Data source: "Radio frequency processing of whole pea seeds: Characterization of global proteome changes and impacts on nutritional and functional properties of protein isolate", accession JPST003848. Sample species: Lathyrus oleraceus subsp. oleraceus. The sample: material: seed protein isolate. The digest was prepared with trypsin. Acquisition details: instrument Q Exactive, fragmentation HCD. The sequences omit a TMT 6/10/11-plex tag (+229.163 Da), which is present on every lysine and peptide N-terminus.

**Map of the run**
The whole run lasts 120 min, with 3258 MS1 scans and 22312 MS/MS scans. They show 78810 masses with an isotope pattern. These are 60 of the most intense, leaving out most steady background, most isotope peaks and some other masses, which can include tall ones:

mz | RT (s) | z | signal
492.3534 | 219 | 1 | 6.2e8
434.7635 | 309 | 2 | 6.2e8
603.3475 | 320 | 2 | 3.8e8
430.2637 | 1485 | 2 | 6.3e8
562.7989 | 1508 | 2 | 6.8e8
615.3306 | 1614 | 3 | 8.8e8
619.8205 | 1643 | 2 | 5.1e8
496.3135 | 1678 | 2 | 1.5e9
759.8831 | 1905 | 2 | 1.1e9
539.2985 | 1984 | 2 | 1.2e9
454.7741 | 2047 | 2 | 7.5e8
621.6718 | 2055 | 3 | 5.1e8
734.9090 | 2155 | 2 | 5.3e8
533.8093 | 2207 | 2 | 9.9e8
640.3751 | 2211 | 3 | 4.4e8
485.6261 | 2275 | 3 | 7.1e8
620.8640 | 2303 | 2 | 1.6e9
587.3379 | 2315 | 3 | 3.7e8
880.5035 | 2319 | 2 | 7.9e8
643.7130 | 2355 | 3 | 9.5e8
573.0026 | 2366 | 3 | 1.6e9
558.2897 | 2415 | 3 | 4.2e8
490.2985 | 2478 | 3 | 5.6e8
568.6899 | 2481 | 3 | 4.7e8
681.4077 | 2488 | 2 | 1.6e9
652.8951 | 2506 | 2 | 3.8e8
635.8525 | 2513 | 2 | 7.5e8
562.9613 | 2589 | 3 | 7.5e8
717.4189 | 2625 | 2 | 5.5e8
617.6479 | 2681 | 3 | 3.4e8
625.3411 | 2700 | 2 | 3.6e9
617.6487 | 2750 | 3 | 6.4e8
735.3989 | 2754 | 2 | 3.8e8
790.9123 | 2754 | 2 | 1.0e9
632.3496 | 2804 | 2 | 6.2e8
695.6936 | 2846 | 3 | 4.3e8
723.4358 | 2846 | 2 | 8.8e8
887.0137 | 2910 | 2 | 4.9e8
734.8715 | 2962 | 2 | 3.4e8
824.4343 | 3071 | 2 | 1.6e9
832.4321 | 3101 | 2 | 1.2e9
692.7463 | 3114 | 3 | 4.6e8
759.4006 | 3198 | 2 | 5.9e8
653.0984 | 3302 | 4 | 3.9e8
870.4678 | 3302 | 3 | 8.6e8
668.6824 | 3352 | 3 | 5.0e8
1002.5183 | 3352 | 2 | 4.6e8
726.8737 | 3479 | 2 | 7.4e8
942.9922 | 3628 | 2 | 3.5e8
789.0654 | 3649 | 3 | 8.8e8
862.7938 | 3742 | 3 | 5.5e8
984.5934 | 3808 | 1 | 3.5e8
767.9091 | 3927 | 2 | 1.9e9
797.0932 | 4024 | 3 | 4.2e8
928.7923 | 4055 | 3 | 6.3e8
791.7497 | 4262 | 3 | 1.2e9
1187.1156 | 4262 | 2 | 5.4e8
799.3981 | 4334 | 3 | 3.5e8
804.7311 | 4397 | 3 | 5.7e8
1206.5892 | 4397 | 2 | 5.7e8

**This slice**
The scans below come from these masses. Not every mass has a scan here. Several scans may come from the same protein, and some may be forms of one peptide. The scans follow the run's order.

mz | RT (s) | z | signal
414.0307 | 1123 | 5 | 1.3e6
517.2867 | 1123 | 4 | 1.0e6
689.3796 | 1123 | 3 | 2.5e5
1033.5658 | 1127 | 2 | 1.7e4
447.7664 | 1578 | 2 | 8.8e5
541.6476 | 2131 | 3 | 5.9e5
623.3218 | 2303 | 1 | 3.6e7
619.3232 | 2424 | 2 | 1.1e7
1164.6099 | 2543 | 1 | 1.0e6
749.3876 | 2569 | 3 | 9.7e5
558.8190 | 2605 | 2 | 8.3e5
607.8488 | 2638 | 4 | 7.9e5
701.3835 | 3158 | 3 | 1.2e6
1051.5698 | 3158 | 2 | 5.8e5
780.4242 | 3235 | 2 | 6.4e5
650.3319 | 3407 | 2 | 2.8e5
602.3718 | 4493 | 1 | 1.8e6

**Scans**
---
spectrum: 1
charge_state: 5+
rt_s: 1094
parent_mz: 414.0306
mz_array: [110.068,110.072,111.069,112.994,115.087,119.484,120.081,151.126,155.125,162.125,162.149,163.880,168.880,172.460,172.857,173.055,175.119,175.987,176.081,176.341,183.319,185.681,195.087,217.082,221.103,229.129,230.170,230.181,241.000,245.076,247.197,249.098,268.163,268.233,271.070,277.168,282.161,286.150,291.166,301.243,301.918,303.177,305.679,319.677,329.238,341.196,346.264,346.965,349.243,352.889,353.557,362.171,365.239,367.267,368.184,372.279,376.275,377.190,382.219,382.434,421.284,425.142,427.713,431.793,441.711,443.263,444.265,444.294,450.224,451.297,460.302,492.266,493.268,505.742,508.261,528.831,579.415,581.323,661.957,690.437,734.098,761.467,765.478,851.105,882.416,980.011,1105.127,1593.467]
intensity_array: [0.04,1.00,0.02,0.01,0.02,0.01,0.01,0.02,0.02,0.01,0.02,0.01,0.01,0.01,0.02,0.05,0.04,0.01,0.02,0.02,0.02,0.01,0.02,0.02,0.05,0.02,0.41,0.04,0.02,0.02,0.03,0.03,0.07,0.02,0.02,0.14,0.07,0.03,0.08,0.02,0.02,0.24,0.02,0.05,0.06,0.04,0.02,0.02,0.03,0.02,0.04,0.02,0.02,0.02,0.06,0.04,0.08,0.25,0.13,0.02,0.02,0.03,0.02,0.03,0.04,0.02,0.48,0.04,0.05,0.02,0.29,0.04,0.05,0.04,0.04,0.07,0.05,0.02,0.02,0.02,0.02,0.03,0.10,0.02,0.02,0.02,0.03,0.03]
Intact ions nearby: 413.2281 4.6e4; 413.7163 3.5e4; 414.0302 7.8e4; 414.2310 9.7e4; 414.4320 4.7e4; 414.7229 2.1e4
Candidate peptides:
* VDHGDEQHGEKK	very strong
Protein: Dehydrin 3 (Dhn3, O04118)
What each peak is: 376.275 y1+ +K; 367.267 y2++ +K; 431.793 y3++ +E; 460.302 y4++ +G; 528.831 y5++ +H; 352.889 y5+++; 329.238 b1+ +V; 444.265 b2+ +D; 581.323 b3+ +H; 291.166 b3++; 319.677 b4++ +G; 377.190 b5++ +D; 882.416 b6+ +E; 441.711 b6++; 505.742 b7++ +Q; 451.297 y4-H2O++; 282.161 b3-H2O++; 368.184 b5-H2O++; 301.243 a1+; 173.055 int. GD; 195.087 int. HG; 217.082 int. DE-CO; 245.076 int. DE; 425.142 int. DHGD; 110.072 immonium H; 230.170 tag ion

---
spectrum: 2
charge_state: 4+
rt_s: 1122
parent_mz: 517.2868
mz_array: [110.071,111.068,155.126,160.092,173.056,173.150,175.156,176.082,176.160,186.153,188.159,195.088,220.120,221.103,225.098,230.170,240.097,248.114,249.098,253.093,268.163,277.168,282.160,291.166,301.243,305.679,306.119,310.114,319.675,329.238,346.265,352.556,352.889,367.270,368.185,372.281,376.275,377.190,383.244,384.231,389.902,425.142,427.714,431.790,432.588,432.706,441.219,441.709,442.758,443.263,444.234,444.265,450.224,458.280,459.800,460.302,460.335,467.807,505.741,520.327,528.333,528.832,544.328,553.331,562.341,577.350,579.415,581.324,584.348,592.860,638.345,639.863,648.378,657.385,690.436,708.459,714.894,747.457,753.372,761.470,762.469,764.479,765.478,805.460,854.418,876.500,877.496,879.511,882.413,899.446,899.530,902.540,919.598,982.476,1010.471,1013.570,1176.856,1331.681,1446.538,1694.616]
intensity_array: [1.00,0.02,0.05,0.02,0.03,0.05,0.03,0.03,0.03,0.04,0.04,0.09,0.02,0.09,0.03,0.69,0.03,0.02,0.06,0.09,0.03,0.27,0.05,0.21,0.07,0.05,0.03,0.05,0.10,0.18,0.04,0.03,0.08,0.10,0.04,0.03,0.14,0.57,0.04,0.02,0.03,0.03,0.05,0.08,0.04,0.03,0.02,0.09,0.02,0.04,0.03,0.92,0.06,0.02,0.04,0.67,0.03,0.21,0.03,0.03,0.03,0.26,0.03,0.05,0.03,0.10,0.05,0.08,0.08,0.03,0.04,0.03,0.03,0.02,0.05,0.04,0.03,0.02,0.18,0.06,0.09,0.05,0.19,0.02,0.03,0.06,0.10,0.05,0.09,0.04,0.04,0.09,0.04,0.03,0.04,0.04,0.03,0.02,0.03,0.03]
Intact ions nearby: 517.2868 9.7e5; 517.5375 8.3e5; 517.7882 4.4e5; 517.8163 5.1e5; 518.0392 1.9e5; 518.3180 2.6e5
Same neutral mass as scan 1, in a different charge state and at about the same time. Shared peaks include scan 1's b6++, b7++, y1+, y2++, y3++, y4++, y5++ and y5+++.
Candidate peptides:
* VDHGDEQHGEKK	very strong
Protein: Dehydrin 3 (Dhn3, O04118)
What each peak is: 376.275 y1+ +K; 367.270 y2++ +K; 431.790 y3++ +E; 919.598 y4+ +G; 460.302 y4++; 528.832 y5++ +H; 352.889 y5+++; 592.860 y6++ +Q; 657.385 y7++ +E; 714.894 y8++ +D; 329.238 b1+ +V; 444.265 b2+ +D; 581.324 b3+ +H; 291.166 b3++; 638.345 b4+ +G; 319.675 b4++; 753.372 b5+ +D; 377.190 b5++; 882.413 b6+ +E; 441.709 b6++; 1010.471 b7+ +Q; 505.741 b7++; 584.348 y6-NH3++; 648.378 y7-H2O++; 282.160 b3-H2O++; 368.185 b5-H2O++; 432.706 b6-H2O++; 301.243 a1+; 553.331 a3+; 854.418 a6+; 982.476 a7+; 173.056 int. GD; 195.088 int. HG; 225.098 int. DH-CO; 253.093 int. DH; 310.114 int. DHG; 425.142 int. DHGD; 544.328 int. GEK; 110.071 immonium H; 230.170 tag ion

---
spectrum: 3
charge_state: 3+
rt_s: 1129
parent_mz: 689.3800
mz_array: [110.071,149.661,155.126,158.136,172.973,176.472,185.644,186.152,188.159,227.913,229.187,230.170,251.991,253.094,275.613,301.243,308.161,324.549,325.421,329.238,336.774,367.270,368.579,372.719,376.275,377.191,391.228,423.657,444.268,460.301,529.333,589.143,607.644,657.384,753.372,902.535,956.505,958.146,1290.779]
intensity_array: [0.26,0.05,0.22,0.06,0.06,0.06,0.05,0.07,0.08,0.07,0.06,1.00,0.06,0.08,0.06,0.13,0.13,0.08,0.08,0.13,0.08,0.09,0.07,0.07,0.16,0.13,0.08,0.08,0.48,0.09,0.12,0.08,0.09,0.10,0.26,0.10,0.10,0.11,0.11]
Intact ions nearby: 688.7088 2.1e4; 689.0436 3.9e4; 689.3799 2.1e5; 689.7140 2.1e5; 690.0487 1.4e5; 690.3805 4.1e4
The same neutral mass as scan 2, in a different charge state and at about the same time. The peaks in common include scan 2's b1+, b2+, b5+, b5++, y1+, y2++, y4++ and y7++.
Candidate peptides:
* VDHGDEQHGEKK	very strong
Protein: Dehydrin 3 (Dhn3, O04118)
What each peak is: 376.275 y1+ +K; 367.270 y2++ +K; 460.301 y4++ +GE; 657.384 y7++ +EQH; 329.238 b1+ +V; 444.268 b2+ +D; 753.372 b5+ +HGD; 377.191 b5++; 301.243 a1+; 110.071 immonium H; 230.170 tag ion

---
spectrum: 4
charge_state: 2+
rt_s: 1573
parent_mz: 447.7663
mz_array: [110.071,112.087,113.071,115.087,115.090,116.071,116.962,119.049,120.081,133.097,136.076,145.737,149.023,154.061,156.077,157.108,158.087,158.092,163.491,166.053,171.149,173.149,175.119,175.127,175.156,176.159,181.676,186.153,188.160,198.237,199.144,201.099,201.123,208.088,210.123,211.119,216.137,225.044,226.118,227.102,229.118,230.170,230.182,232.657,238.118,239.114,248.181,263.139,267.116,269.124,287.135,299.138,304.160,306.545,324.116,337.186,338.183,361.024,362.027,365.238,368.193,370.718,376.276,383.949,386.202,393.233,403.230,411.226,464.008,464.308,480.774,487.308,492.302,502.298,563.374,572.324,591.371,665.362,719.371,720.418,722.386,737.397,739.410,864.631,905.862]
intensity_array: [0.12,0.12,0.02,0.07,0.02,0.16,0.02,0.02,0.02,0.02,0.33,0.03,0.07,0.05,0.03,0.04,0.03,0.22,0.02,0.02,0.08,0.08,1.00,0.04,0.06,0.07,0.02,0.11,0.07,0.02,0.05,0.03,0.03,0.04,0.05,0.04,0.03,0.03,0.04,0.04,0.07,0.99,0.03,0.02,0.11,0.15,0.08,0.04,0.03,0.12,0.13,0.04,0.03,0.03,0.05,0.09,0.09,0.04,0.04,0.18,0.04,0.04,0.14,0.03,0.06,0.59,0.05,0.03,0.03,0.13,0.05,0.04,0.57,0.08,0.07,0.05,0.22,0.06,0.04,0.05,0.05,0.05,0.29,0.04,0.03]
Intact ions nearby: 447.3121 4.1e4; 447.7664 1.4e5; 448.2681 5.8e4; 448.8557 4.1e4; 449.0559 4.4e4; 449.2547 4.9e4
Candidate peptides: unidentified

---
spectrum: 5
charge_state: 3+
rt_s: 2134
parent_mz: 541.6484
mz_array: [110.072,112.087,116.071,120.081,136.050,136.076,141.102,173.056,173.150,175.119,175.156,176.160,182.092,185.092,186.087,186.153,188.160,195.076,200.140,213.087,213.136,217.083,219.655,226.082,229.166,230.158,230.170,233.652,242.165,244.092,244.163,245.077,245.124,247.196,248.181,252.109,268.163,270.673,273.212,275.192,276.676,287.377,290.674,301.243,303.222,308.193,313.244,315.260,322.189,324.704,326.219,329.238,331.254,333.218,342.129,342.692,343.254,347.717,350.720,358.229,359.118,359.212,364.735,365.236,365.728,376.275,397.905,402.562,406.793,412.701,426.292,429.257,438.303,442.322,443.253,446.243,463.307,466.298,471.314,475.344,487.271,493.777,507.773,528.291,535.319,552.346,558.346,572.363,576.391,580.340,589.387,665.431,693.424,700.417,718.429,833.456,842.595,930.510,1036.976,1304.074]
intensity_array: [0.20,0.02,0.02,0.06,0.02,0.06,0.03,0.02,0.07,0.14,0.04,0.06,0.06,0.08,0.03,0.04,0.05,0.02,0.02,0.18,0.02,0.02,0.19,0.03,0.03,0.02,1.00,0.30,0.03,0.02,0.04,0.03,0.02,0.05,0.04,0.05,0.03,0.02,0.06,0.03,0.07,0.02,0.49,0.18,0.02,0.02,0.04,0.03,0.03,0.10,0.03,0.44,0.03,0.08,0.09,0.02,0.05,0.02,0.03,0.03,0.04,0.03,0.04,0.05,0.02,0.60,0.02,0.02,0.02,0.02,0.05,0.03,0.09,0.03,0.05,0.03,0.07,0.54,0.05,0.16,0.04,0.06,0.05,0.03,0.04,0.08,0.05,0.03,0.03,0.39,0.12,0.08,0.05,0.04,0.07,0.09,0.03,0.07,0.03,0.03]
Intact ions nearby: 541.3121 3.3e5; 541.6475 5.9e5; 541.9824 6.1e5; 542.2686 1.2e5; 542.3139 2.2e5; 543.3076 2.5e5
Candidate peptides:
* VHNLPDENVK	very strong
Protein: Uncharacterized protein (KIW84_010468, A0A9D5BE63)
What each peak is: 376.275 y1+ +K; 475.344 y2+ +V; 589.387 y3+ +N; 718.429 y4+ +E; 833.456 y5+ +D; 930.510 y6+ +P; 329.238 b1+ +V; 466.298 b2+ +H; 233.652 b2++; 580.340 b3+ +N; 290.674 b3++; 693.424 b4+ +L; 572.363 y3-NH3+; 700.417 y4-H2O+; 301.243 a1+; 438.303 a2+; 552.346 a3+; 665.431 a4+; 185.092 int. PD-CO; 213.087 int. PD; 217.083 int. DE-CO; 226.082 int. EN-H2O; 244.092 int. EN; 245.077 int. DE; 252.109 int. HN; 342.129 int. PDE; 359.118 int. DEN; 110.072 immonium H; 230.170 tag ion

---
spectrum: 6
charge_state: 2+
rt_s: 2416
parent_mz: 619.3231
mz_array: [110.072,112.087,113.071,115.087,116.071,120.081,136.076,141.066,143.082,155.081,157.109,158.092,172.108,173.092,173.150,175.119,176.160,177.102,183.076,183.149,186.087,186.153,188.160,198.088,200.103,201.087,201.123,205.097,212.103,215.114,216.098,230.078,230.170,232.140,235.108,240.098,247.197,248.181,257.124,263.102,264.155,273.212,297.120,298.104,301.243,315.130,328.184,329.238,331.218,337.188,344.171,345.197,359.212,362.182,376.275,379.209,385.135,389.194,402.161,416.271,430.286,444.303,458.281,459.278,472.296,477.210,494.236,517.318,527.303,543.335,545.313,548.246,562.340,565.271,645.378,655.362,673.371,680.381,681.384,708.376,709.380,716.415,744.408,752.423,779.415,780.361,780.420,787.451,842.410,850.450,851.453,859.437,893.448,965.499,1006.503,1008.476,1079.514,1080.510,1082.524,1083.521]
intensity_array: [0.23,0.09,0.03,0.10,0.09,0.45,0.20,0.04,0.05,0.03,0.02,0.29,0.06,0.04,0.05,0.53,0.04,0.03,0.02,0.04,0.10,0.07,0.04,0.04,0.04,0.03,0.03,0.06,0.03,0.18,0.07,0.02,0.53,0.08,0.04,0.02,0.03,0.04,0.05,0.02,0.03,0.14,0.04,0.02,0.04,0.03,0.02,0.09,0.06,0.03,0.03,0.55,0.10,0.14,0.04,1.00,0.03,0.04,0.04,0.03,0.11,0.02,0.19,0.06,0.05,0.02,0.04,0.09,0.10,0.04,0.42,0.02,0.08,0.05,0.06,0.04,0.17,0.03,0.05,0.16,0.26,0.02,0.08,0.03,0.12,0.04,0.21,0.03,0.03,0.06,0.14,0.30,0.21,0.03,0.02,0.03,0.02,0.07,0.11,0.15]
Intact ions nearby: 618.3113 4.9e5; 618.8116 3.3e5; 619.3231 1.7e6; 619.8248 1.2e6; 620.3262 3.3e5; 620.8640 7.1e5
Candidate peptides:
* DLSQADFGR	very strong
Protein: Adenosylhomocysteinase (KIW84_071912, A0A9D4VK01)
What each peak is: 175.119 y1+ +R; 232.140 y2+ +G; 379.209 y3+ +F; 494.236 y4+ +D; 565.271 y5+ +A; 780.361 y7+ +SQ; 893.448 y8+ +L; 345.197 b1+ +D; 458.281 b2+ +L; 545.313 b3+ +S; 673.371 b4+ +Q; 744.408 b5+ +A; 859.437 b6+ +D; 1006.503 b7+ +F; 157.109 y1-H2O+; 158.092 y1-NH3+; 215.114 y2-NH3+; 362.182 y3-NH3+; 477.210 y4-NH3+; 548.246 y5-NH3+; 527.303 b3-H2O+; 655.362 b4-H2O+; 842.410 b6-NH3+; 430.286 a2+; 517.318 a3+; 645.378 a4+; 716.415 a5+; 172.108 int. QA-CO; 177.102 int. FG-CO; 198.088 int. SQ-H2O; 200.103 int. QA; 201.123 int. LS; 205.097 int. FG; 216.098 int. SQ; 235.108 int. DF-CO; 263.102 int. DF; 315.130 int. QAD; 402.161 int. SQAD; 112.087 immonium R-NH3; 120.081 immonium F; 230.170 tag ion

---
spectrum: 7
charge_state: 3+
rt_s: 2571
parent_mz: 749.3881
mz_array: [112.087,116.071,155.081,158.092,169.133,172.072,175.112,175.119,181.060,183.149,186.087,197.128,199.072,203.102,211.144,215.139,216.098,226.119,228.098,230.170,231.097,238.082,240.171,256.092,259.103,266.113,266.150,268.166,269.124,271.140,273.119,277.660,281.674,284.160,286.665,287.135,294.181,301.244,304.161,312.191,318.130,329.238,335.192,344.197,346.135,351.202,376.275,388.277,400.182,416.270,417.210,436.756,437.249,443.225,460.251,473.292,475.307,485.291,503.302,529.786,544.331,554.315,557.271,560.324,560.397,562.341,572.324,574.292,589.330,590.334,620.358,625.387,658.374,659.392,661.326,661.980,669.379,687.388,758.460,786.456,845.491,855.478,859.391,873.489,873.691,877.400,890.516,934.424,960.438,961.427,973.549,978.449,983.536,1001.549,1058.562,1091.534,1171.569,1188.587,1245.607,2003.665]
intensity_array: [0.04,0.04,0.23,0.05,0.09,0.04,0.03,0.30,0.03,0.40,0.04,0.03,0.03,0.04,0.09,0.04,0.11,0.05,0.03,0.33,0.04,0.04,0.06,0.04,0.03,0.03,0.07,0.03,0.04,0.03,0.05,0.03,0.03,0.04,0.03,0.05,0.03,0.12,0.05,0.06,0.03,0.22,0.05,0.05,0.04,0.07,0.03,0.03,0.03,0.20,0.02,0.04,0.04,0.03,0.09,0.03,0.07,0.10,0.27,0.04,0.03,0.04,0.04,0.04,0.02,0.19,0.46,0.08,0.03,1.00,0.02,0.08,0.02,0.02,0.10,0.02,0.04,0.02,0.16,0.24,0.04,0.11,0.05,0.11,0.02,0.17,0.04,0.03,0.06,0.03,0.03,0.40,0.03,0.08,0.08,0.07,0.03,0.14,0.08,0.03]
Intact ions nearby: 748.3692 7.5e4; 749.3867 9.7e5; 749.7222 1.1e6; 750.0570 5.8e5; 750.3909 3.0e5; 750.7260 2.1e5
Candidate peptides:
* VSSSPVSQGPITESSNGVER	very strong
Protein: Uncharacterized protein (KIW84_010468, A0A9D5BE63)
What each peak is: 175.119 y1+ +R; 304.161 y2+ +E; 460.251 y4+ +GV; 574.292 y5+ +N; 661.326 y6+ +S; 877.400 y8+ +ES; 978.449 y9+ +T; 1091.534 y10+ +I; 1188.587 y11+ +P; 1245.607 y12+ +G; 329.238 b1+ +V; 416.270 b2+ +S; 503.302 b3+ +S; 590.334 b4+ +S; 687.388 b5+ +P; 786.456 b6+ +V; 873.489 b7+ +S; 1001.549 b8+ +Q; 1058.562 b9+ +G; 158.092 y1-NH3+; 287.135 y2-NH3+; 443.225 y4-NH3+; 557.271 y5-NH3+; 859.391 y8-H2O+; 960.438 y9-H2O+; 961.427 y9-NH3+; 1171.569 y11-NH3+; 485.291 b3-H2O+; 572.324 b4-H2O+; 669.379 b5-H2O+; 855.478 b7-H2O+; 983.536 b8-H2O+; 301.244 a1+; 388.277 a2+; 475.307 a3+; 562.341 a4+; 659.392 a5+; 758.460 a6+; 845.491 a7+; 973.549 a8+; 155.081 int. GP; 169.133 int. PV-CO; 172.072 int. NG; 183.149 int. PI-CO; 186.087 int. QG; 197.128 int. PV; 203.102 int. TE-CO; 211.144 int. PI; 215.139 int. IT; 216.098 int. SQ; 231.097 int. TE; 259.103 int. SNG; 266.150 int. SPV-H2O; 268.166 int. GPI; 271.140 int. NGV; 273.119 int. SQG; 284.160 int. SPV; 294.181 int. PIT-H2O; 312.191 int. PIT; 318.130 int. TES; 346.135 int. SSNG; 400.182 int. NGVE; 112.087 immonium R-NH3; 230.170 tag ion

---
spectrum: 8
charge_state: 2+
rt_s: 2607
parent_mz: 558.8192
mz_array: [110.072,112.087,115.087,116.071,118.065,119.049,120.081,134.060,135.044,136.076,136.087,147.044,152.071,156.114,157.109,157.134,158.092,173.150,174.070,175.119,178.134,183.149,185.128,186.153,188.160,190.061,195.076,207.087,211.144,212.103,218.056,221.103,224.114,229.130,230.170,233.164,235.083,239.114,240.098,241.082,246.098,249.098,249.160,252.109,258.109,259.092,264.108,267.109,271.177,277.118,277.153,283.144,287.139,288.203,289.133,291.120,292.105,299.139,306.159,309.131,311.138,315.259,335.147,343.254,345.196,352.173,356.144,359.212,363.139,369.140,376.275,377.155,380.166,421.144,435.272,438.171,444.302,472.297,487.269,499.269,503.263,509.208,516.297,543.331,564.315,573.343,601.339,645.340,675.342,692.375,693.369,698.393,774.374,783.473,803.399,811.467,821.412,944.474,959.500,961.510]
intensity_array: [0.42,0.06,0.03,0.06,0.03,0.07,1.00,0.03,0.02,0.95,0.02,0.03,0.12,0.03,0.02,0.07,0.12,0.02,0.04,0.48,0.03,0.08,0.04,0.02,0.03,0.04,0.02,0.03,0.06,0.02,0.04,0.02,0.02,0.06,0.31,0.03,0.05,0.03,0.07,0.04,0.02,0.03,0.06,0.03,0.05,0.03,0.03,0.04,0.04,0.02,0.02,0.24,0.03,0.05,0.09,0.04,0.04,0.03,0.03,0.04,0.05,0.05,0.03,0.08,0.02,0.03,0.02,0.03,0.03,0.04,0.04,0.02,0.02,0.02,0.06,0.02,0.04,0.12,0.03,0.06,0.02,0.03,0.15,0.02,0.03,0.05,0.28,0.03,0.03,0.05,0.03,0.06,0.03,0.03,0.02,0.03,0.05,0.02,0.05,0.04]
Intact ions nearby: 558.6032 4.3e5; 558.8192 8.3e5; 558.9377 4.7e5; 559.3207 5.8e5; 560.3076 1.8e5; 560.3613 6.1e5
Candidate peptides:
* IEEPIMR	strong
Protein: Aspartyl aminopeptidase (KIW84_054054, A0A9D4WUR9)
What each peak is: 175.119 y1+ +R; 306.159 y2+ +M; 516.297 y4+ +PI; 645.340 y5+ +E; 774.374 y6+ +E; 343.254 b1+ +I; 472.297 b2+ +E; 601.339 b3+ +E; 698.393 b4+ +P; 157.109 y1-H2O+; 158.092 y1-NH3+; 289.133 y2-NH3+; 499.269 y4-NH3+; 315.259 a1+; 444.302 a2+; 573.343 a3+; 356.144 int. EEP; 112.087 immonium R-NH3; 230.170 tag ion

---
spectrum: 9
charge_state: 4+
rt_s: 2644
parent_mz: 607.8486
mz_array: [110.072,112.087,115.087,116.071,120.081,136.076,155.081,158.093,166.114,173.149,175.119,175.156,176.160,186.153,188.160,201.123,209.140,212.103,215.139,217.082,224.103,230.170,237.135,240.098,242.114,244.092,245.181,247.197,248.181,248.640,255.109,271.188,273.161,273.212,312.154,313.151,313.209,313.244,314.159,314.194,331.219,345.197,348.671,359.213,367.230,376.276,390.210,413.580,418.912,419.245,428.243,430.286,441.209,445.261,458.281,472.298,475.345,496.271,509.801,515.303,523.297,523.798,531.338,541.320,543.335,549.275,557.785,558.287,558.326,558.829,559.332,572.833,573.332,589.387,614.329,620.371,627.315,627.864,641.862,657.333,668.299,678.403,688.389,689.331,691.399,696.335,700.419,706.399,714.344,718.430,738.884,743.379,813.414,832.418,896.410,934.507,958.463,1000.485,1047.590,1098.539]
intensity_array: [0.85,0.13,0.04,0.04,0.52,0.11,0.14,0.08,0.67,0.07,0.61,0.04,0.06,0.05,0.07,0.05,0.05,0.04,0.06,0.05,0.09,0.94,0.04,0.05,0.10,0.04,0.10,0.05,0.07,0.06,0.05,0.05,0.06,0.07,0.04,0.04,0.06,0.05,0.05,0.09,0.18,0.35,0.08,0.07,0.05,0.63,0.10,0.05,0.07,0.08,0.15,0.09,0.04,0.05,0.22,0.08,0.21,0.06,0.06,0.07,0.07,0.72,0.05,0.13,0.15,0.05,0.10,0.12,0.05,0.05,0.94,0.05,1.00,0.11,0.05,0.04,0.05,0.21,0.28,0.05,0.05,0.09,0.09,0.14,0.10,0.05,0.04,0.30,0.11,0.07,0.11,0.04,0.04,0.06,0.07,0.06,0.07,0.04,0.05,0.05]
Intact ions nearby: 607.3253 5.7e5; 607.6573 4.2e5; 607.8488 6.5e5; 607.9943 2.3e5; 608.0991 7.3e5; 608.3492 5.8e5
Candidate peptides:
* TNEDKVHVLTDENVK	very strong
Protein: Uncharacterized protein (KIW84_010468, A0A9D5BE63)
What each peak is: 376.276 y1+ +K; 475.345 y2+ +V; 589.387 y3+ +N; 718.430 y4+ +E; 934.507 y6+ +TD; 1047.590 y7+ +L; 331.219 b1+ +T; 445.261 b2+ +N; 689.331 b4+ +ED; 523.798 b5++ +K; 573.332 b6++ +V; 641.862 b7++ +H; 428.243 b7+++; 691.399 b8++ +V; 700.419 y4-H2O+; 110.072 immonium H; 230.170 tag ion

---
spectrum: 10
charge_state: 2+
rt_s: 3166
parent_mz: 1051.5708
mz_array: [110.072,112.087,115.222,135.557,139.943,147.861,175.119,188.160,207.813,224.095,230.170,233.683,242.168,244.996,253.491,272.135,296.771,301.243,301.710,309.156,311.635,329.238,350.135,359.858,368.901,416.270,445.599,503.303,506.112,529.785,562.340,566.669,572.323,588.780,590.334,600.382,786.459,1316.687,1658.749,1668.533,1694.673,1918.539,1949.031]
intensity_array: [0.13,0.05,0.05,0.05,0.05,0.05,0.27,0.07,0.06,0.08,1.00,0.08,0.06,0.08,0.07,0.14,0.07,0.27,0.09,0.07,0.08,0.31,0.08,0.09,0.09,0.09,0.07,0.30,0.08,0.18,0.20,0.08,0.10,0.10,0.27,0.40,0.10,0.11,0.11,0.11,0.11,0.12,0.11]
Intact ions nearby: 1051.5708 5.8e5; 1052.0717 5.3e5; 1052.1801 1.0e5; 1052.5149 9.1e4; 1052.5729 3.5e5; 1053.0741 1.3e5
Candidate peptides:
* VSSSPVSQGVETDIVVNR	strong
Protein: Uncharacterized protein (KIW84_010468, A0A9D5BE63)
What each peak is: 175.119 y1+ +R; 600.382 y5+; 1316.687 y12+; 329.238 b1+ +V; 416.270 b2+ +S; 503.303 b3+ +S; 590.334 b4+ +S; 786.459 b6+ +PV; 272.135 y2-NH3+; 572.323 b4-H2O+; 301.243 a1+; 562.340 a4+; 112.087 immonium R-NH3; 230.170 tag ion

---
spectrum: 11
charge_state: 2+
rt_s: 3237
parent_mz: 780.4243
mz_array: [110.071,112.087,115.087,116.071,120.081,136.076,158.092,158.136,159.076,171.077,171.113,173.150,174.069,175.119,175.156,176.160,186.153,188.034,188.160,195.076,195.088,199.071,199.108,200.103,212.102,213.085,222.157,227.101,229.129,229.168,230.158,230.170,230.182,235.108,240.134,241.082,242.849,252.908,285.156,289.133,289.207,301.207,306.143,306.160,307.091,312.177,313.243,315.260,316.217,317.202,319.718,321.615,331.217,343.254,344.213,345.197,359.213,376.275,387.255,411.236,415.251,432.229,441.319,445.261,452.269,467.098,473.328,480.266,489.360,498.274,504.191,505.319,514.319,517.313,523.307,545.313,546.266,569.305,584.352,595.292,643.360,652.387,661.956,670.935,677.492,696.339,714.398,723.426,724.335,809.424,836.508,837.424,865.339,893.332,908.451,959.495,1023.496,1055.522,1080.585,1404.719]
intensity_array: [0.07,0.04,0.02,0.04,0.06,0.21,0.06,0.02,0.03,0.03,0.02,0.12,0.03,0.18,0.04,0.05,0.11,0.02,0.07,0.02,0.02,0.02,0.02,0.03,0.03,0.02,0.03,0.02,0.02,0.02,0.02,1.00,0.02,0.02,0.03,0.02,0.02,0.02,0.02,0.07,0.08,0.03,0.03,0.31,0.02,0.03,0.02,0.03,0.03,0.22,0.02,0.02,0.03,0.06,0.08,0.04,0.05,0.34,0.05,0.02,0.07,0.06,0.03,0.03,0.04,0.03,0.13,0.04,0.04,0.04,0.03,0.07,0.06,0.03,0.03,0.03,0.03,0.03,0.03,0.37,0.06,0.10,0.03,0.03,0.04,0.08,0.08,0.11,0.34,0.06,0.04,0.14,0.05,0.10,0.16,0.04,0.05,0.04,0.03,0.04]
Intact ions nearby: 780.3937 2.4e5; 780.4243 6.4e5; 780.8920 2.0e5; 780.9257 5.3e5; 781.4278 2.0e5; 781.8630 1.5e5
Candidate peptides:
* SYDEIAFEK	very strong
Protein: Gamma carbonic anhydrase 2 (KIW84_050530, A0A9D4WJY9)
What each peak is: 376.275 y1+ +K; 505.319 y2+ +E; 652.387 y3+ +F; 723.426 y4+ +A; 836.508 y5+ +I; 1080.585 y7+ +DE; 317.202 b1+ +S; 480.266 b2+ +Y; 595.292 b3+ +D; 724.335 b4+ +E; 837.424 b5+ +I; 908.451 b6+ +A; 1055.522 b7+ +F; 289.207 a1+; 452.269 a2+; 696.339 a4+; 809.424 a5+; 120.081 immonium F; 136.076 immonium Y; 230.170 tag ion

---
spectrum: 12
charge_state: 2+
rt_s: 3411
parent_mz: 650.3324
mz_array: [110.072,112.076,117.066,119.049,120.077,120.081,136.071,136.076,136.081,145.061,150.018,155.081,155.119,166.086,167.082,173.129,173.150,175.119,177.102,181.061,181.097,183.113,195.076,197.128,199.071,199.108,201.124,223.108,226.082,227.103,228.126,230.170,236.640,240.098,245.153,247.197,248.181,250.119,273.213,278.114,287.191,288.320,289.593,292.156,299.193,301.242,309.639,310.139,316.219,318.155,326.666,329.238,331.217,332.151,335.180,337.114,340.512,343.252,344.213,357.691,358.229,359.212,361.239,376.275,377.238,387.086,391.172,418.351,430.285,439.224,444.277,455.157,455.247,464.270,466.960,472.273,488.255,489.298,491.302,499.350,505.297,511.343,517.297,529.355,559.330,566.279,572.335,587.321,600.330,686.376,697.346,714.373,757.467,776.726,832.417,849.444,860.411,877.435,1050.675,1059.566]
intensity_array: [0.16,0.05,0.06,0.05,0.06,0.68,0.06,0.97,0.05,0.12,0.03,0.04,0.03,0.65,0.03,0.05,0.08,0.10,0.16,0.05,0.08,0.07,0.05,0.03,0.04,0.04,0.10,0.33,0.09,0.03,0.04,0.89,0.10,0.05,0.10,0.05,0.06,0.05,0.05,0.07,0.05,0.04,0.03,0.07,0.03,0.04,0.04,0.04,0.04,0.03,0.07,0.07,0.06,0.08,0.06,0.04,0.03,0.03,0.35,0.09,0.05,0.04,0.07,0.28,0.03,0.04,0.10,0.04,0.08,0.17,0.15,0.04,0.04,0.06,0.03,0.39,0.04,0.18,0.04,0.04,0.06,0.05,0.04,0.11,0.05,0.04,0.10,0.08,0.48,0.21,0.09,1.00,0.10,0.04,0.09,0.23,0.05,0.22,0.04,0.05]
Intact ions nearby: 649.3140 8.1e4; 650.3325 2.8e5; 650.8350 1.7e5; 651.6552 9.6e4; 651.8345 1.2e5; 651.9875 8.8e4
Candidate peptides: no reliable match

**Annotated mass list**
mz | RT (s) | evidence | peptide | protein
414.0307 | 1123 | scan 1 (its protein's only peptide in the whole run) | VDHGDEQHGEKK | Dhn3 (rests on one peptide)
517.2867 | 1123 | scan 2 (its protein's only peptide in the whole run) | VDHGDEQHGEKK | Dhn3 (rests on one peptide)
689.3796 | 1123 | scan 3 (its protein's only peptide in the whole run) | VDHGDEQHGEKK | Dhn3 (rests on one peptide)
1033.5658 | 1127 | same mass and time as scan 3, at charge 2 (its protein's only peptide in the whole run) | VDHGDEQHGEKK | Dhn3 (rests on one peptide)
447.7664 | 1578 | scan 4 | no label | -
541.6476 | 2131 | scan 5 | VHNLPDENVK | Uncharacterized protein (A0A9D5BE63)
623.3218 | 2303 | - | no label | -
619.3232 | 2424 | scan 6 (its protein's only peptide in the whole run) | DLSQADFGR | Adenosylhomocysteinase (A0A9D4VK01) (rests on one peptide)
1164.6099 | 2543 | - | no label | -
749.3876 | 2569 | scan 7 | VSSSPVSQGPITESSNGVER | Uncharacterized protein (A0A9D5BE63)
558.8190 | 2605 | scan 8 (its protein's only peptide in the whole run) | IEEPIMR | Aspartyl aminopeptidase (A0A9D4WUR9) (rests on one peptide)
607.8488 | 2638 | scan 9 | TNEDKVHVLTDENVK | Uncharacterized protein (A0A9D5BE63)
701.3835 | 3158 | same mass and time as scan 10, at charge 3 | VSSSPVSQGVETDIVVNR | Uncharacterized protein (A0A9D5BE63)
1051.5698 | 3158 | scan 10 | VSSSPVSQGVETDIVVNR | Uncharacterized protein (A0A9D5BE63)
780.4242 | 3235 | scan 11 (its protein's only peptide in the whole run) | SYDEIAFEK | Gamma carbonic anhydrase 2 (A0A9D4WJY9) (rests on one peptide)
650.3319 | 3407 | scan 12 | no label | -
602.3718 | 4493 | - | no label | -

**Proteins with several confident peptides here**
- Scans 5, 7, 9 and 10: 4 peptides of Uncharacterized protein (KIW84_010468, A0A9D5BE63). These scans cover residues 255-272, 319-333, 371-380 and 396-415 of its 458 residues.